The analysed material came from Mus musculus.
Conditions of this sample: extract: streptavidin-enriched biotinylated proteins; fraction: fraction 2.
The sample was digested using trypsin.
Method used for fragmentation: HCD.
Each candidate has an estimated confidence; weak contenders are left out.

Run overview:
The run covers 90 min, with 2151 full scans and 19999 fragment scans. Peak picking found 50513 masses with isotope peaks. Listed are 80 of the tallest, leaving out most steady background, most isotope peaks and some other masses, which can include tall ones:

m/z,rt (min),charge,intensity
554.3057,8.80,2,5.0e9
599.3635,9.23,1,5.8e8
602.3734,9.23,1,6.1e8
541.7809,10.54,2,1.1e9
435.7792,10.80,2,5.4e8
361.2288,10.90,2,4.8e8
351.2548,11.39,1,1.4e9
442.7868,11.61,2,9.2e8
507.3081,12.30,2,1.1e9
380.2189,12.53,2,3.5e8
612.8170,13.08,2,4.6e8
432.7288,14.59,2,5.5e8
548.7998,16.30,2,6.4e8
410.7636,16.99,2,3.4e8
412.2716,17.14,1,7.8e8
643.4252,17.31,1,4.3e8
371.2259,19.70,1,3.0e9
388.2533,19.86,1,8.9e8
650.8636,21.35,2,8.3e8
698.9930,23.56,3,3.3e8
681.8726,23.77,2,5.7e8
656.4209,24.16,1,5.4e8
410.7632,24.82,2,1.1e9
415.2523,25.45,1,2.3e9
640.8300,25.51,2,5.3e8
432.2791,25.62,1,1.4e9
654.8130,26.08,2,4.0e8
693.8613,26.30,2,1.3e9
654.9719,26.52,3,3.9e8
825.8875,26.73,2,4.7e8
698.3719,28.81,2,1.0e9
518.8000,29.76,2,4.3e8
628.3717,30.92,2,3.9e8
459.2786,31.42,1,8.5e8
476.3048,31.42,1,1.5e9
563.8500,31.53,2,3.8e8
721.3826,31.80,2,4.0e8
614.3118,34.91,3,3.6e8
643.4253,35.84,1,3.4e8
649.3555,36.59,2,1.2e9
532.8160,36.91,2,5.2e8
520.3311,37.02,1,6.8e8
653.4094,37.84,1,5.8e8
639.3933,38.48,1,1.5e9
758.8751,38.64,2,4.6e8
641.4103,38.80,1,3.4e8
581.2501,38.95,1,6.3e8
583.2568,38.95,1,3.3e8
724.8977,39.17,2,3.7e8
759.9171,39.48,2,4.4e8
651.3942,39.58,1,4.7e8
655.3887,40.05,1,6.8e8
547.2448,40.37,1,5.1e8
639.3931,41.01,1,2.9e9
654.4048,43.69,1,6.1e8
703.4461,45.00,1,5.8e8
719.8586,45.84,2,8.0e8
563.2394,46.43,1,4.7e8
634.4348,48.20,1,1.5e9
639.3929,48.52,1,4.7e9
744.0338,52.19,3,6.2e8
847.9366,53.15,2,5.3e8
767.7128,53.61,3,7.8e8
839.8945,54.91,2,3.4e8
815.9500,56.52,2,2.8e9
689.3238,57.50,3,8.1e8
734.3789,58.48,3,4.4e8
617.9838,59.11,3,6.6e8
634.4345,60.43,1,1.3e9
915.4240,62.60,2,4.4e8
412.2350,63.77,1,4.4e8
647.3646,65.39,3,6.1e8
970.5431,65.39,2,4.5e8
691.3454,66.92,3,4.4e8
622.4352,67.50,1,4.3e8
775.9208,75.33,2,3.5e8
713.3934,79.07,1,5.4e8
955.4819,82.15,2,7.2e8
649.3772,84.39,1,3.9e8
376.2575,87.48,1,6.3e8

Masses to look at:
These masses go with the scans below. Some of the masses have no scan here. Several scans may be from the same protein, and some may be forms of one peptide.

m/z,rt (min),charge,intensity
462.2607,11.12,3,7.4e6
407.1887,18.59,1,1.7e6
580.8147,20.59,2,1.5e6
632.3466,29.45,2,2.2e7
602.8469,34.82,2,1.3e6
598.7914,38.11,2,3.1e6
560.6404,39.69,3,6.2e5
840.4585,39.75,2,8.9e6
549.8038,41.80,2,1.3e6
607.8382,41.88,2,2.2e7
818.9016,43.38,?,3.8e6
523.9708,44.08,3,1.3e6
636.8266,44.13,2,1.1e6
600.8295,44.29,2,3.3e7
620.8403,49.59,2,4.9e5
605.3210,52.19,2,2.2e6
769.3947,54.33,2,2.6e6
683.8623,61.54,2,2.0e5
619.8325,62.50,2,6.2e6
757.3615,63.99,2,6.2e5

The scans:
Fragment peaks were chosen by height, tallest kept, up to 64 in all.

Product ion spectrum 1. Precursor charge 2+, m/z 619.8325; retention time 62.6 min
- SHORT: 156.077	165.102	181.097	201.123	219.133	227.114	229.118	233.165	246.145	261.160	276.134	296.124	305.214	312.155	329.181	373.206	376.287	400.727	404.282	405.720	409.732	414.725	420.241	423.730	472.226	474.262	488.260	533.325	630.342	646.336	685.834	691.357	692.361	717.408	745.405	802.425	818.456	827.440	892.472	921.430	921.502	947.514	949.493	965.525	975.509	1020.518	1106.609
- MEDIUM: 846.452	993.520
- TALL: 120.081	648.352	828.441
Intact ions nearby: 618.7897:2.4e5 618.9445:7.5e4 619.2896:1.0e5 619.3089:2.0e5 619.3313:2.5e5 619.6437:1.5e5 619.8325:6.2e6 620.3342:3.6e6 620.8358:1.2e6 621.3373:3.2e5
Fragment ions:
* 120.081 = Imm-F
* 229.118 = y2-17
* 233.165 = internal-FL-28
* 246.145 = y2
* 261.160 = internal-FL
* 305.214 = intact tag
* 376.287 = a1
* 404.282 = b1
* 533.325 = b2
* 630.342 = b3-18
* 648.352 = b3
* 717.408 = a4
* 745.405 = b4
* 818.456 = a5
* 828.441 = b5-18
* 846.452 = b5
* 965.525 = a6
* 975.509 = b6-18
* 993.520 = b6
* 1106.609 = b7
Likeliest peptide: [+304.2071]-VEDPTFLN, probability 99%
Protein: Cytoplasmic dynein 1 heavy chain 1 (Dync1h1, Q9JHU4)

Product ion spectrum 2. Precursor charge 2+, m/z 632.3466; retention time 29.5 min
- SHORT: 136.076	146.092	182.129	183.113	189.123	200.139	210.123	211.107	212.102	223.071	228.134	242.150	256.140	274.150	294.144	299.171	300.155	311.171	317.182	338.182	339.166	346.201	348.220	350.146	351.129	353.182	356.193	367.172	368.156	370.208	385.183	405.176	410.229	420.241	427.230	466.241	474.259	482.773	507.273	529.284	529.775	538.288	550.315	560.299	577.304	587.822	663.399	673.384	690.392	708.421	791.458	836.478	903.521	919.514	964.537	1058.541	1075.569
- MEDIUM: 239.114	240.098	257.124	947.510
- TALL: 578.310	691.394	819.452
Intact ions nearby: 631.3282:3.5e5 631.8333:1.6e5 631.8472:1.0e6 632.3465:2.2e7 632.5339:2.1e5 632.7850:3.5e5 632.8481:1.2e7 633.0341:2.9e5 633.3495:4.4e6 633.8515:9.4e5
Fragment ions:
* 189.123 = y2
* 200.139 = internal-QV-28
* 228.134 = internal-QV
* 242.150 = internal-IQ
* 257.124 = internal-QQ
* 299.171 = y3-18
* 300.155 = y3-17
* 317.182 = y3
* 356.193 = internal-QQV
* 370.208 = internal-IQQ
* 385.183 = internal-QQQ
* 420.241 = b1
* 427.230 = y4-18
* 507.273 = b2
* 550.315 = a3
* 560.299 = b3-18
* 578.310 = b3
* 663.399 = a4
* 673.384 = b4-18
* 691.394 = b4
* 791.458 = a5
* 819.452 = b5
* 919.514 = a6
* 947.510 = b6
* 1058.541 = b7-17
* 1075.569 = b7
Likeliest peptide: [+304.2071]-DSAIQQQVA, probability 99%
Protein: Cytoplasmic dynein 1 heavy chain 1 (Dync1h1, Q9JHU4)

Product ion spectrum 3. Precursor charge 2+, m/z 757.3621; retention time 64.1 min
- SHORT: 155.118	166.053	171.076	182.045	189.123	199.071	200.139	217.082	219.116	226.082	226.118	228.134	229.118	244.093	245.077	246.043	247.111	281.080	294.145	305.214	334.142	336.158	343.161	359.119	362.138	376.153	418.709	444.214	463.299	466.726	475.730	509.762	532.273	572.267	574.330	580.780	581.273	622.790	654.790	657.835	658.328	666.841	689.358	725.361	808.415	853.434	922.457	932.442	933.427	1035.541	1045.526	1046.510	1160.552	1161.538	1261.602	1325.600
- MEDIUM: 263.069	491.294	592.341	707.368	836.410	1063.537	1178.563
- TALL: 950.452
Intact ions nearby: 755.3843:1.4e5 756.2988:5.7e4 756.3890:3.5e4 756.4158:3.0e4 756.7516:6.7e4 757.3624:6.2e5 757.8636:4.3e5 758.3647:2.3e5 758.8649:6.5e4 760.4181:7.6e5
Fragment ions:
* 189.123 = y2
* 199.071 = internal-TD-18
* 200.139 = internal-NI-28
* 217.082 = internal-TD
* 219.116 = internal-M[+15.9949]V-28
* 226.082 = internal-EN-18
* 228.134 = internal-NI
* 229.118 = internal-ID
* 244.093 = internal-EN
* 245.077 = internal-DE
* 247.111 = internal-M[+15.9949]V
* 263.069 = internal-DM[+15.9949]
* 305.214 = intact tag
* 336.158 = y3
* 343.161 = internal-NID
* 359.119 = internal-DEN
* 362.138 = internal-DM[+15.9949]V
* 376.153 = internal-IDM[+15.9949]
* 463.299 = a1
* 491.294 = b1
* 574.330 = b2-18
* 592.341 = b2
* 689.358 = b3-18
* 707.368 = b3
* 725.361 = precursor-64(2+)
* 808.415 = a4
* 836.410 = b4
* 922.457 = a5
* 932.442 = b5-18
* 933.427 = b5-17
* 950.452 = b5
* 1035.541 = a6
* 1045.526 = b6-18
* 1046.510 = b6-17
* 1063.537 = b6
* 1160.552 = b7-18
* 1161.538 = b7-17
* 1178.563 = b7
* 1261.602 = b8-64
* 1325.600 = b8
Likeliest peptide: [+304.2071]-WTDENIDM[+15.9949]VA, probability 99%
Protein: Cytoplasmic dynein 1 heavy chain 1 (Dync1h1, Q9JHU4)

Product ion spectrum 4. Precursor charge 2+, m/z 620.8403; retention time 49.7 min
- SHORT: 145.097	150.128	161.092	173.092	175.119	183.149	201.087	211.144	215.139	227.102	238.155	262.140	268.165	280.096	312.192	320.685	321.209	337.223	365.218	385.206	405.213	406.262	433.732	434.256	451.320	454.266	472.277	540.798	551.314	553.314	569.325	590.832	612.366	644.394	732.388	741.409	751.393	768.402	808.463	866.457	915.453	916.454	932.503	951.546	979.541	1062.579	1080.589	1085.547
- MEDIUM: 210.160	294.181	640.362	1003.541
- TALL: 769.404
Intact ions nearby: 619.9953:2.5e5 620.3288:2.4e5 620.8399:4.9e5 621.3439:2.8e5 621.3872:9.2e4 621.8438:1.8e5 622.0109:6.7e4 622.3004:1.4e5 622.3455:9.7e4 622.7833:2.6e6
Fragment ions:
* 145.097 = internal-TA-28
* 161.092 = y2
* 173.092 = internal-TA
* 183.149 = internal-PL-28
* 201.087 = internal-AE
* 211.144 = internal-PL
* 215.139 = internal-LT
* 227.102 = internal-EP
* 262.140 = y3
* 294.181 = internal-PLT-18
* 312.192 = internal-PLT
* 406.262 = b1
* 454.266 = y5-18
* 472.277 = y5
* 551.314 = b2-18
* 569.325 = b2
* 612.366 = a3
* 640.362 = b3
* 741.409 = a4
* 751.393 = b4-18
* 769.404 = b4
* 866.457 = b5
* 951.546 = a6
* 979.541 = b6
* 1062.579 = b7-18
* 1080.589 = b7
Likeliest peptide: [+304.2071]-TYAEPLTAA, probability 99%
Protein: Cytoplasmic dynein 1 heavy chain 1 (Dync1h1, Q9JHU4)

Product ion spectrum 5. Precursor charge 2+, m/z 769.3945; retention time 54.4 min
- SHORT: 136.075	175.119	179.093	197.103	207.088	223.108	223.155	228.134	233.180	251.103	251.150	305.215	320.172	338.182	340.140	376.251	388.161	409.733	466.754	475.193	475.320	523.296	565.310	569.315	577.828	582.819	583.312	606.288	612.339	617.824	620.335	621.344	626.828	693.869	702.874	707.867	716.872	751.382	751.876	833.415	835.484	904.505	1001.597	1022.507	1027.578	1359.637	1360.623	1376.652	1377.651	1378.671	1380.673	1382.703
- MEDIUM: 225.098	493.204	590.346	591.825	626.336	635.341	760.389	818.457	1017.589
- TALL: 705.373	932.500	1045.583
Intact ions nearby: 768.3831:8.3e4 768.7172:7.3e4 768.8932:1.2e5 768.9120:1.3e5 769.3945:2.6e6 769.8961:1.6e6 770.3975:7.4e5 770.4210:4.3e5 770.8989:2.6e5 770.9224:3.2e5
Fragment ions:
* 136.075 = Imm-Y
* 197.103 = internal-HS-28
* 207.088 = internal-HS-18
* 223.155 = internal-LH-28
* 225.098 = internal-HS
* 228.134 = internal-LN
* 251.103 = y2-18
* 251.150 = internal-LH
* 305.215 = intact tag
* 320.172 = internal-LHS-18
* 338.182 = internal-LHS
* 376.251 = b1
* 388.161 = internal-HSY
* 475.193 = y4-18
* 475.320 = b2
* 493.204 = y4
* 582.819 = b8-18(2+)
* 583.312 = b8-17(2+)
* 590.346 = b3
* 591.825 = b8(2+)
* 606.288 = y5
* 626.336 = b9-18(2+)
* 626.828 = b9-17(2+)
* 635.341 = b9(2+)
* 705.373 = b4
* 707.867 = b10-18(2+)
* 716.872 = b10(2+)
* 760.389 = precursor-18(2+)
* 818.457 = b5
* 833.415 = y7
* 904.505 = a6
* 932.500 = b6
* 1017.589 = a7
* 1027.578 = b7-18
* 1045.583 = b7
Likeliest peptide: [+304.2071]-AVDDLNLHSYS, probability 99%
Protein: Cytoplasmic dynein 1 heavy chain 1 (Dync1h1, Q9JHU4)

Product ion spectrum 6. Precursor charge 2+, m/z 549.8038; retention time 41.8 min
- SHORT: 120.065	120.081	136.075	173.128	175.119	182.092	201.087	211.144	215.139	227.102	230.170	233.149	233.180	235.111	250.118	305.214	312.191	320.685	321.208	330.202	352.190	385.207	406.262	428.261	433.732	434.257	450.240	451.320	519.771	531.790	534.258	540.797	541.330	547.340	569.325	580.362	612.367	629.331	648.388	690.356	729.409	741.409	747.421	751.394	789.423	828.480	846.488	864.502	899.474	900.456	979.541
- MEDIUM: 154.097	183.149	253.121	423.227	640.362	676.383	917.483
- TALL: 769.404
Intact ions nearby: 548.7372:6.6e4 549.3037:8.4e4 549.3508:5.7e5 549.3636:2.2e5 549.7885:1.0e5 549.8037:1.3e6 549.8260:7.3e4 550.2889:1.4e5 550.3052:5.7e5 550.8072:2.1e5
Against scan 4, this peptide measures about 142.07 Da lighter. Recurring here: scan 4's b1, b2, b3, b4 and b6. Shifted by that mass: that scan's y3 to 120.065 (y1 here), y5 to 330.202 (y3 here).
Fragment ions:
* 120.065 = y1
* 136.075 = Imm-Y
* 183.149 = internal-PL-28
* 201.087 = internal-AE
* 211.144 = internal-PL
* 215.139 = y2-18
* 227.102 = internal-EP
* 233.149 = y2
* 305.214 = intact tag
* 312.191 = y3-18
* 330.202 = y3
* 406.262 = b1
* 540.797 = precursor-18(2+)
* 541.330 = a2
* 569.325 = b2
* 612.367 = a3
* 640.362 = b3
* 741.409 = a4
* 751.394 = b4-18
* 769.404 = b4
* 979.541 = b6
Likeliest peptide: [+304.2071]-TYAEPLT, probability 99%
Protein: Cytoplasmic dynein 1 heavy chain 1 (Dync1h1, Q9JHU4)

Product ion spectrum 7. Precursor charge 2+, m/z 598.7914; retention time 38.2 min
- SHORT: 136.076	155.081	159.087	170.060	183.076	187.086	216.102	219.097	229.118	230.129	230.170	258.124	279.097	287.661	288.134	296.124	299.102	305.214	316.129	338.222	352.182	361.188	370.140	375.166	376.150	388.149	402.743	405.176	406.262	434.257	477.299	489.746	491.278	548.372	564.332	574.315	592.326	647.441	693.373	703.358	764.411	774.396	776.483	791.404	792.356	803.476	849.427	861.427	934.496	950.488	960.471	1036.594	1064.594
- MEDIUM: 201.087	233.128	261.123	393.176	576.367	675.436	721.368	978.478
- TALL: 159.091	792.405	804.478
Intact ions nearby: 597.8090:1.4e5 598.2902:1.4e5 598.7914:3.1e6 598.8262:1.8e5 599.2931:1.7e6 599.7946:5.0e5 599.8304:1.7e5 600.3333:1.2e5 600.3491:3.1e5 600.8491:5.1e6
Fragment ions:
* 159.091 = Imm-W
* 201.087 = y2-18
* 219.097 = y2
* 230.129 = internal-AW-28
* 258.124 = internal-AW
* 288.134 = internal-WE-28
* 305.214 = intact tag
* 316.129 = internal-WE
* 405.176 = y3
* 406.262 = a1
* 434.257 = b1
* 491.278 = b2
* 564.332 = a3
* 574.315 = b3-18
* 592.326 = b3
* 693.373 = a4
* 703.358 = b4-18
* 721.368 = b4
* 764.411 = a5
* 774.396 = b5-18
* 792.405 = b5
* 950.488 = a6
* 960.471 = b6-18
* 978.478 = b6
Likeliest peptide: [+304.2071]-EGTEAWEA, probability 99%
Protein: Cytoplasmic dynein 1 heavy chain 1 (Dync1h1, Q9JHU4)

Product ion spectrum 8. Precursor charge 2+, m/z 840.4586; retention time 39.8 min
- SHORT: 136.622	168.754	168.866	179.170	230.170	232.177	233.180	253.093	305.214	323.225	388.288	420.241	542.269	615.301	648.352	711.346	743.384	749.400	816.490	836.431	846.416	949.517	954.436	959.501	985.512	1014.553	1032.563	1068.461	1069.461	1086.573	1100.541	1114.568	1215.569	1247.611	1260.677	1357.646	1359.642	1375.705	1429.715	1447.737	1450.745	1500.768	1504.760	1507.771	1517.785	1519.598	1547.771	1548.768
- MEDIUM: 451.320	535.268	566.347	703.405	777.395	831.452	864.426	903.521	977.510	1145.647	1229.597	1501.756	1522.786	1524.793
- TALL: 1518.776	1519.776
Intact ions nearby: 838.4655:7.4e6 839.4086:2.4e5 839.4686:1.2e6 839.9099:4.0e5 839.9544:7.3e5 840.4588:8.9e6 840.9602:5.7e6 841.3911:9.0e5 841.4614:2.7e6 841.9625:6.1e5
Fragment ions:
* 253.093 = internal-HD
* 305.214 = intact tag
* 420.241 = b1
* 451.320 = y1
* 535.268 = b2
* 566.347 = y2
* 615.301 = b8(2+)
* 648.352 = b3
* 703.405 = y3
* 749.400 = a4
* 777.395 = b4
* 816.490 = y4
* 831.452 = precursor-18(2+)
* 836.431 = a5
* 846.416 = b5-18
* 864.426 = b5
* 903.521 = y5
* 949.517 = a6
* 959.501 = b6-18
* 977.510 = b6
* 1014.553 = y6-18
* 1032.563 = y6
* 1086.573 = a7
* 1114.568 = b7
* 1145.647 = y7
* 1229.597 = b8
* 1260.677 = y8
Likeliest peptide: [+304.2071]-DDIESLHDK[+304.2071], probability 99%
Protein: Cytoplasmic dynein 1 heavy chain 1 (Dync1h1, Q9JHU4)

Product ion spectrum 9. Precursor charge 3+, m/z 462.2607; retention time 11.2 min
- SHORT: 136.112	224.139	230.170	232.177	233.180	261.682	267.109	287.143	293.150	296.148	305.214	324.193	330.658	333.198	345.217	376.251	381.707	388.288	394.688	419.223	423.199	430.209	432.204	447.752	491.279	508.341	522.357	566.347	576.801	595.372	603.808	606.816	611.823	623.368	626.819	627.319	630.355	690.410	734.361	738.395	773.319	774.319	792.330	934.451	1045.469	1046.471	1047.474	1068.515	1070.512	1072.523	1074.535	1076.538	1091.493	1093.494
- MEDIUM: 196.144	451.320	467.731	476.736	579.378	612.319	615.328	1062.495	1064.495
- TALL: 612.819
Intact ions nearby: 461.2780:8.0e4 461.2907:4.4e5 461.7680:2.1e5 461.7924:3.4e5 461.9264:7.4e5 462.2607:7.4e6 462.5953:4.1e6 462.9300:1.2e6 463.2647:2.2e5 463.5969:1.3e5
Fragment ions:
* 305.214 = intact tag
* 324.193 = b3(2+)
* 376.251 = b1
* 381.707 = b4(2+)
* 447.752 = y5(2+)
* 451.320 = y1
* 467.731 = b6(2+)
* 491.279 = b2
* 566.347 = y2
* 623.368 = y3
* 630.355 = b3-17
* 738.395 = y4
* 934.451 = b6
Likeliest peptide: [+304.2071]-ADRDGDK[+304.2071], probability 99%
Protein: Cytoplasmic dynein 1 heavy chain 1 (Dync1h1, Q9JHU4)

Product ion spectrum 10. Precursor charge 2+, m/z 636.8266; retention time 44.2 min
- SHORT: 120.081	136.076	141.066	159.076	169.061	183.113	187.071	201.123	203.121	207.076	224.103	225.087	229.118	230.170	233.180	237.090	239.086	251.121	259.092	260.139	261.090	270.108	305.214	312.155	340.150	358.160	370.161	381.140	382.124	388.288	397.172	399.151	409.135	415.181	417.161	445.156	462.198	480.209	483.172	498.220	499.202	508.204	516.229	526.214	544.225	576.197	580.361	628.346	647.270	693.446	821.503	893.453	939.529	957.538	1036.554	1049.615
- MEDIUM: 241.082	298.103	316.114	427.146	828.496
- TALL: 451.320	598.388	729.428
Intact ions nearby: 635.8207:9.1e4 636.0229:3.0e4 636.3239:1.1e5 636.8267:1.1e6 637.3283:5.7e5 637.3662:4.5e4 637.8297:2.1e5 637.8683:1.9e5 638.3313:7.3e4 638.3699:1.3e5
Fragment ions:
* 120.081 = Imm-F
* 159.076 = a2
* 169.061 = b2-18
* 187.071 = b2
* 201.123 = internal-EV-28
* 229.118 = internal-EV
* 241.082 = internal-EE-18
* 259.092 = internal-EE
* 298.103 = b3-18
* 305.214 = intact tag
* 316.114 = b3
* 340.150 = internal-EEV-18
* 358.160 = internal-EEV
* 415.181 = internal-GEEV
* 417.161 = a4
* 427.146 = b4-18
* 445.156 = b4
* 451.320 = y1
* 516.229 = a5
* 526.214 = b5-18
* 544.225 = b5
* 598.388 = y2
* 729.428 = y3
* 828.496 = y4
* 939.529 = y5-18
* 957.538 = y5
Likeliest peptide: EGEEVMFK[+304.2071], probability 99%
Protein: Cytoplasmic dynein 1 heavy chain 1 (Dync1h1, Q9JHU4)

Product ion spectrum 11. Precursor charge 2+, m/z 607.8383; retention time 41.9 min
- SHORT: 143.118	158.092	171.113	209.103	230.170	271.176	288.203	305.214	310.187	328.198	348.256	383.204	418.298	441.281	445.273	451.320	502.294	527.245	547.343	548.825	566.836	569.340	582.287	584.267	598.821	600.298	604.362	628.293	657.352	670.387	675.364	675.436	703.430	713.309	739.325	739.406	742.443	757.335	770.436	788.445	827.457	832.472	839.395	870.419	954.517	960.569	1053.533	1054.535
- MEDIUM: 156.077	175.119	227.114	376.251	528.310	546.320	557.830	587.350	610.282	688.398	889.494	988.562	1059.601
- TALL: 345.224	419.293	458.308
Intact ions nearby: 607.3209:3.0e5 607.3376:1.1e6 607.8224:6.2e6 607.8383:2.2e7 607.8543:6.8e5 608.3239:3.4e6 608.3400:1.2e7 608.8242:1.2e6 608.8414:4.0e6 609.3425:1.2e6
Fragment ions:
* 156.077 = y1
* 209.103 = y2-18
* 227.114 = y2
* 305.214 = intact tag
* 383.204 = y4
* 418.298 = b1
* 547.343 = b2
* 604.362 = b3
* 675.436 = a4
* 703.430 = b4
* 832.472 = b5
* 889.494 = b6
* 960.569 = a7
* 988.562 = b7
* 1059.601 = b8
Likeliest peptide: [+304.2071]-LEGVEGVAH, probability 99%
Protein: Cytoplasmic dynein 1 heavy chain 1 (Dync1h1, Q9JHU4)

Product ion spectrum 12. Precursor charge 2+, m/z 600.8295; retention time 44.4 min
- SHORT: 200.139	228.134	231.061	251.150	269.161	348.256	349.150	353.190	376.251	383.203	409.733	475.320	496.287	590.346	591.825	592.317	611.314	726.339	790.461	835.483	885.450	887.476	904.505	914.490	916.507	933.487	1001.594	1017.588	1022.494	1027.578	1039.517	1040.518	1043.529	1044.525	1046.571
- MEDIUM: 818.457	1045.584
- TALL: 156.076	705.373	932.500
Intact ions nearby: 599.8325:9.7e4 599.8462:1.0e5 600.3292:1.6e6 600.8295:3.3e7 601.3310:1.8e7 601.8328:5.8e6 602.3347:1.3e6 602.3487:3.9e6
Against scan 5, the neutral mass is about 337.13 Da lighter. The peaks in common include that scan's b1, b2, b3, b4, b5, b6 and b7. Moved by the same mass: scan 5's y4 to 156.076 (y1 here), y5 to 269.161 (y2 here), y7 to 496.287 (y4 here).
Fragment ions:
* 156.076 = y1
* 200.139 = internal-LN-28
* 228.134 = internal-LN
* 231.061 = internal-DD
* 251.150 = y2-18
* 269.161 = y2
* 348.256 = a1
* 376.251 = b1
* 383.203 = y3
* 475.320 = b2
* 496.287 = y4
* 590.346 = b3
* 591.825 = precursor-18(2+)
* 592.317 = precursor-17(2+)
* 611.314 = y5
* 705.373 = b4
* 726.339 = y6
* 790.461 = a5
* 818.457 = b5
* 904.505 = a6
* 914.490 = b6-18
* 932.500 = b6
* 1017.588 = a7
* 1027.578 = b7-18
* 1045.584 = b7
Likeliest peptide: [+304.2071]-AVDDLNLH, probability 99%
Protein: Cytoplasmic dynein 1 heavy chain 1 (Dync1h1, Q9JHU4)

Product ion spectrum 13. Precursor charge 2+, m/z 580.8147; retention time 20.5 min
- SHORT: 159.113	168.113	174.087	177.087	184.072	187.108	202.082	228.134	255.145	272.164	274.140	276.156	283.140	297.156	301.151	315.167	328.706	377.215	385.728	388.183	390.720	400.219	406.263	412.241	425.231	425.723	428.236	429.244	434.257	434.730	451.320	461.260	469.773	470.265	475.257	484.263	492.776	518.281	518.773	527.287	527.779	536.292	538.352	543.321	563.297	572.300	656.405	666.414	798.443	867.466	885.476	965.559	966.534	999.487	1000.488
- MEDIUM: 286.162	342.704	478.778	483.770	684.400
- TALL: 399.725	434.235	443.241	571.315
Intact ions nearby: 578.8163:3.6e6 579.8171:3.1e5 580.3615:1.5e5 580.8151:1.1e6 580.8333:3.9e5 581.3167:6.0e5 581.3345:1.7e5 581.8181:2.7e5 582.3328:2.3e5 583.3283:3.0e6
Fragment ions:
* 159.113 = internal-SV-28
* 174.087 = internal-NS-28
* 177.087 = y2
* 184.072 = internal-NS-18
* 187.108 = internal-SV
* 202.082 = internal-NS
* 228.134 = internal-IN
* 274.140 = internal-SVS
* 276.156 = y3
* 283.140 = internal-NSV-18
* 297.156 = internal-INS-18
* 301.151 = internal-NSV
* 315.167 = internal-INS
* 388.183 = internal-NSVS
* 390.720 = b4-18(2+)
* 399.725 = b4(2+)
* 406.263 = a1
* 434.235 = b5-18(2+)
* 434.257 = b1
* 434.730 = b5-17(2+)
* 443.241 = b5(2+)
* 483.770 = b6-18(2+)
* 484.263 = b6-17(2+)
* 492.776 = b6(2+)
* 527.287 = b7-18(2+)
* 527.779 = b7-17(2+)
* 536.292 = b7(2+)
* 543.321 = a2
* 571.315 = b2
* 572.300 = precursor-17(2+)
* 656.405 = a3
* 684.400 = b3
* 798.443 = b4
* 867.466 = b5-18
* 885.476 = b5
* 966.534 = b6-18
Likeliest peptide: [+304.2071]-EHINSVSA, probability 99%
Protein: Cytoplasmic dynein 1 heavy chain 1 (Dync1h1, Q9JHU4)

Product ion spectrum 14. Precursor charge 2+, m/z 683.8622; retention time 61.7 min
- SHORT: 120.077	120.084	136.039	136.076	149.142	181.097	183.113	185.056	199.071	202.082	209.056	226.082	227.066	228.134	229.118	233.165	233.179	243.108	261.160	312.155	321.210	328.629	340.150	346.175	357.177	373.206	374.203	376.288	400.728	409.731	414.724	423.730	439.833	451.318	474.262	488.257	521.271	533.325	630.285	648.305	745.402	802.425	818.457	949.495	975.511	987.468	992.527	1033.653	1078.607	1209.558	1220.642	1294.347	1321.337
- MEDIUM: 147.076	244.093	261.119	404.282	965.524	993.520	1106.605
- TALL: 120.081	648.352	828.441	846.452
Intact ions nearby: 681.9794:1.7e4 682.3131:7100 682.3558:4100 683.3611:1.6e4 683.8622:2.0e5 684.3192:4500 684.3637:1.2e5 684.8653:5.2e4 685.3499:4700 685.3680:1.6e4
Relative to scan 1, this peptide measures about 128.06 Da heavier. Recurring here: scan 1's b1, b2, b3, b4, b5, b6 and b7. Shifted by that mass: scan 1's y2 to 374.203 (y3 here).
Fragment ions:
* 120.081 = Imm-F
* 147.076 = y1
* 228.134 = internal-LN
* 233.165 = internal-FL-28
* 243.108 = y2-18
* 244.093 = y2-17
* 261.119 = y2
* 261.160 = internal-FL
* 346.175 = internal-PTF
* 357.177 = y3-17
* 374.203 = y3
* 376.288 = a1
* 404.282 = b1
* 521.271 = y4
* 533.325 = b2
* 648.352 = b3
* 745.402 = b4
* 818.457 = a5
* 828.441 = b5-18
* 846.452 = b5
* 965.524 = a6
* 975.511 = b6-18
* 993.520 = b6
* 1078.607 = a7
* 1106.605 = b7
* 1220.642 = b8
Likeliest peptide: [+304.2071]-VEDPTFLNQ, probability 99%
Protein: Cytoplasmic dynein 1 heavy chain 1 (Dync1h1, Q9JHU4)

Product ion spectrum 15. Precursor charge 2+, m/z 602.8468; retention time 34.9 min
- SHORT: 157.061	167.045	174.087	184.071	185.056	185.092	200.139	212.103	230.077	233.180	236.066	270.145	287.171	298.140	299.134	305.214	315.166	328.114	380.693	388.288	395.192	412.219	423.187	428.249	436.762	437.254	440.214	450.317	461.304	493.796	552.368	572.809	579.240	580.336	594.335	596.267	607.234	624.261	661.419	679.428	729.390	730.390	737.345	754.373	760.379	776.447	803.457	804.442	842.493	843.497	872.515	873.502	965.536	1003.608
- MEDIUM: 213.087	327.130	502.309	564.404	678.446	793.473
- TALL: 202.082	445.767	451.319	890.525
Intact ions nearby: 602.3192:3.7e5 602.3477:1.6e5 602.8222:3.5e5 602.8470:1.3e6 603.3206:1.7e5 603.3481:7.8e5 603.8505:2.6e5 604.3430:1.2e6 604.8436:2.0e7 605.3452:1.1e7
Fragment ions:
* 174.087 = a2
* 184.071 = b2-18
* 185.056 = b2-17
* 185.092 = internal-PD-28
* 202.082 = b2
* 213.087 = internal-PD
* 230.077 = internal-DN
* 287.171 = a3
* 298.140 = b3-17
* 305.214 = intact tag
* 315.166 = b3
* 327.130 = internal-PDN
* 395.192 = b4-17
* 412.219 = b4
* 436.762 = y5-18(2+)
* 437.254 = y5-17(2+)
* 440.214 = internal-NLPD
* 445.767 = y5(2+)
* 451.319 = y1
* 493.796 = y6-17(2+)
* 502.309 = y6(2+)
* 564.404 = y2
* 594.335 = precursor-17(2+)
* 624.261 = b6-17
* 661.419 = y3-17
* 678.446 = y3
* 737.345 = b7-17
* 754.373 = b7
* 776.447 = y4-17
* 793.473 = y4
* 872.515 = y5-18
* 873.502 = y5-17
* 890.525 = y5
* 1003.608 = y6
Likeliest peptide: SNLPDNLK[+304.2071], probability 99%
Protein: Cytoplasmic dynein 1 heavy chain 1 (Dync1h1, Q9JHU4)

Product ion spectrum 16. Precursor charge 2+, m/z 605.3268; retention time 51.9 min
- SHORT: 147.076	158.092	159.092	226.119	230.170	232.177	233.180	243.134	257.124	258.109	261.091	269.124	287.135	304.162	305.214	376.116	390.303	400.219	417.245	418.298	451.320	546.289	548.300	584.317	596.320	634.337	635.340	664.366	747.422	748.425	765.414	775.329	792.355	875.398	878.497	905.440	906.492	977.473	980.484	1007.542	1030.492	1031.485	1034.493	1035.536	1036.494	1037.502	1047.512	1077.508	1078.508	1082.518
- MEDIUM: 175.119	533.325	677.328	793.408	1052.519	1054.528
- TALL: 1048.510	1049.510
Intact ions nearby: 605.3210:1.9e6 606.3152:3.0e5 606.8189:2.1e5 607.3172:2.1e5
Fragment ions:
* 158.092 = y1-17
* 175.119 = y1
* 243.134 = internal-EI
* 261.091 = internal-ME
* 287.135 = y2-17
* 304.162 = y2
* 305.214 = intact tag
* 376.116 = internal-DME
* 390.303 = a1
* 400.219 = y3-17
* 417.245 = y3
* 418.298 = b1
* 533.325 = b2
* 546.289 = y4
* 596.320 = precursor-18(2+)
* 664.366 = b3
* 677.328 = y5
* 765.414 = a4
* 775.329 = y6-17
* 792.355 = y6
* 793.408 = b4
* 878.497 = a5
* 906.492 = b5
* 1007.542 = a6
* 1035.536 = b6
Likeliest peptide: [+304.2071]-LDMEIER, probability 99%
Protein: Cytoplasmic dynein 1 heavy chain 1 (Dync1h1, Q9JHU4)

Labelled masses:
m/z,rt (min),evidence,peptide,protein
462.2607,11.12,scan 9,[+304.2071]-ADRDGDK[+304.2071],Dync1h1
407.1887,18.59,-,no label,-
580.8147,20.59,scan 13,[+304.2071]-EHINSVSA,Dync1h1
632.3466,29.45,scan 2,[+304.2071]-DSAIQQQVA,Dync1h1
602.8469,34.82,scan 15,SNLPDNLK[+304.2071],Dync1h1
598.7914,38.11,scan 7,[+304.2071]-EGTEAWEA,Dync1h1
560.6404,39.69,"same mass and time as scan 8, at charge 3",[+304.2071]-DDIESLHDK[+304.2071],Dync1h1
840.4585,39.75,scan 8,[+304.2071]-DDIESLHDK[+304.2071],Dync1h1
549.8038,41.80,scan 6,[+304.2071]-TYAEPLT,Dync1h1
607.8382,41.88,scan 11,[+304.2071]-LEGVEGVAH,Dync1h1
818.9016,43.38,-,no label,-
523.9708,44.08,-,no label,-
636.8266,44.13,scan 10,EGEEVMFK[+304.2071],Dync1h1
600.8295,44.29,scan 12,[+304.2071]-AVDDLNLH,Dync1h1
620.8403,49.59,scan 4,[+304.2071]-TYAEPLTAA,Dync1h1
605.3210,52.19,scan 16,[+304.2071]-LDMEIER,Dync1h1
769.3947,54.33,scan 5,[+304.2071]-AVDDLNLHSYS,Dync1h1
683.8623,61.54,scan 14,[+304.2071]-VEDPTFLNQ,Dync1h1
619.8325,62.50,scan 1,[+304.2071]-VEDPTFLN,Dync1h1
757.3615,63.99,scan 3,[+304.2071]-WTDENIDM[+15.9949]VA,Dync1h1

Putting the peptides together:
- Scans 1, 2, 3, 4, 5, 6, 7, 8, 9, 10, 11, 12, 13, 14, 15 and 16: 16 peptides of Cytoplasmic dynein 1 heavy chain 1 (Dync1h1, Q9JHU4). These scans cover residues 169-175, 234-242, 539-546, 612-620, 882-892, 901-907, 1227-1235, 1497-1504, 1678-1685, 2024-2031, 2242-2250, 2762-2770 and 2843-2852 of its 4644 residues.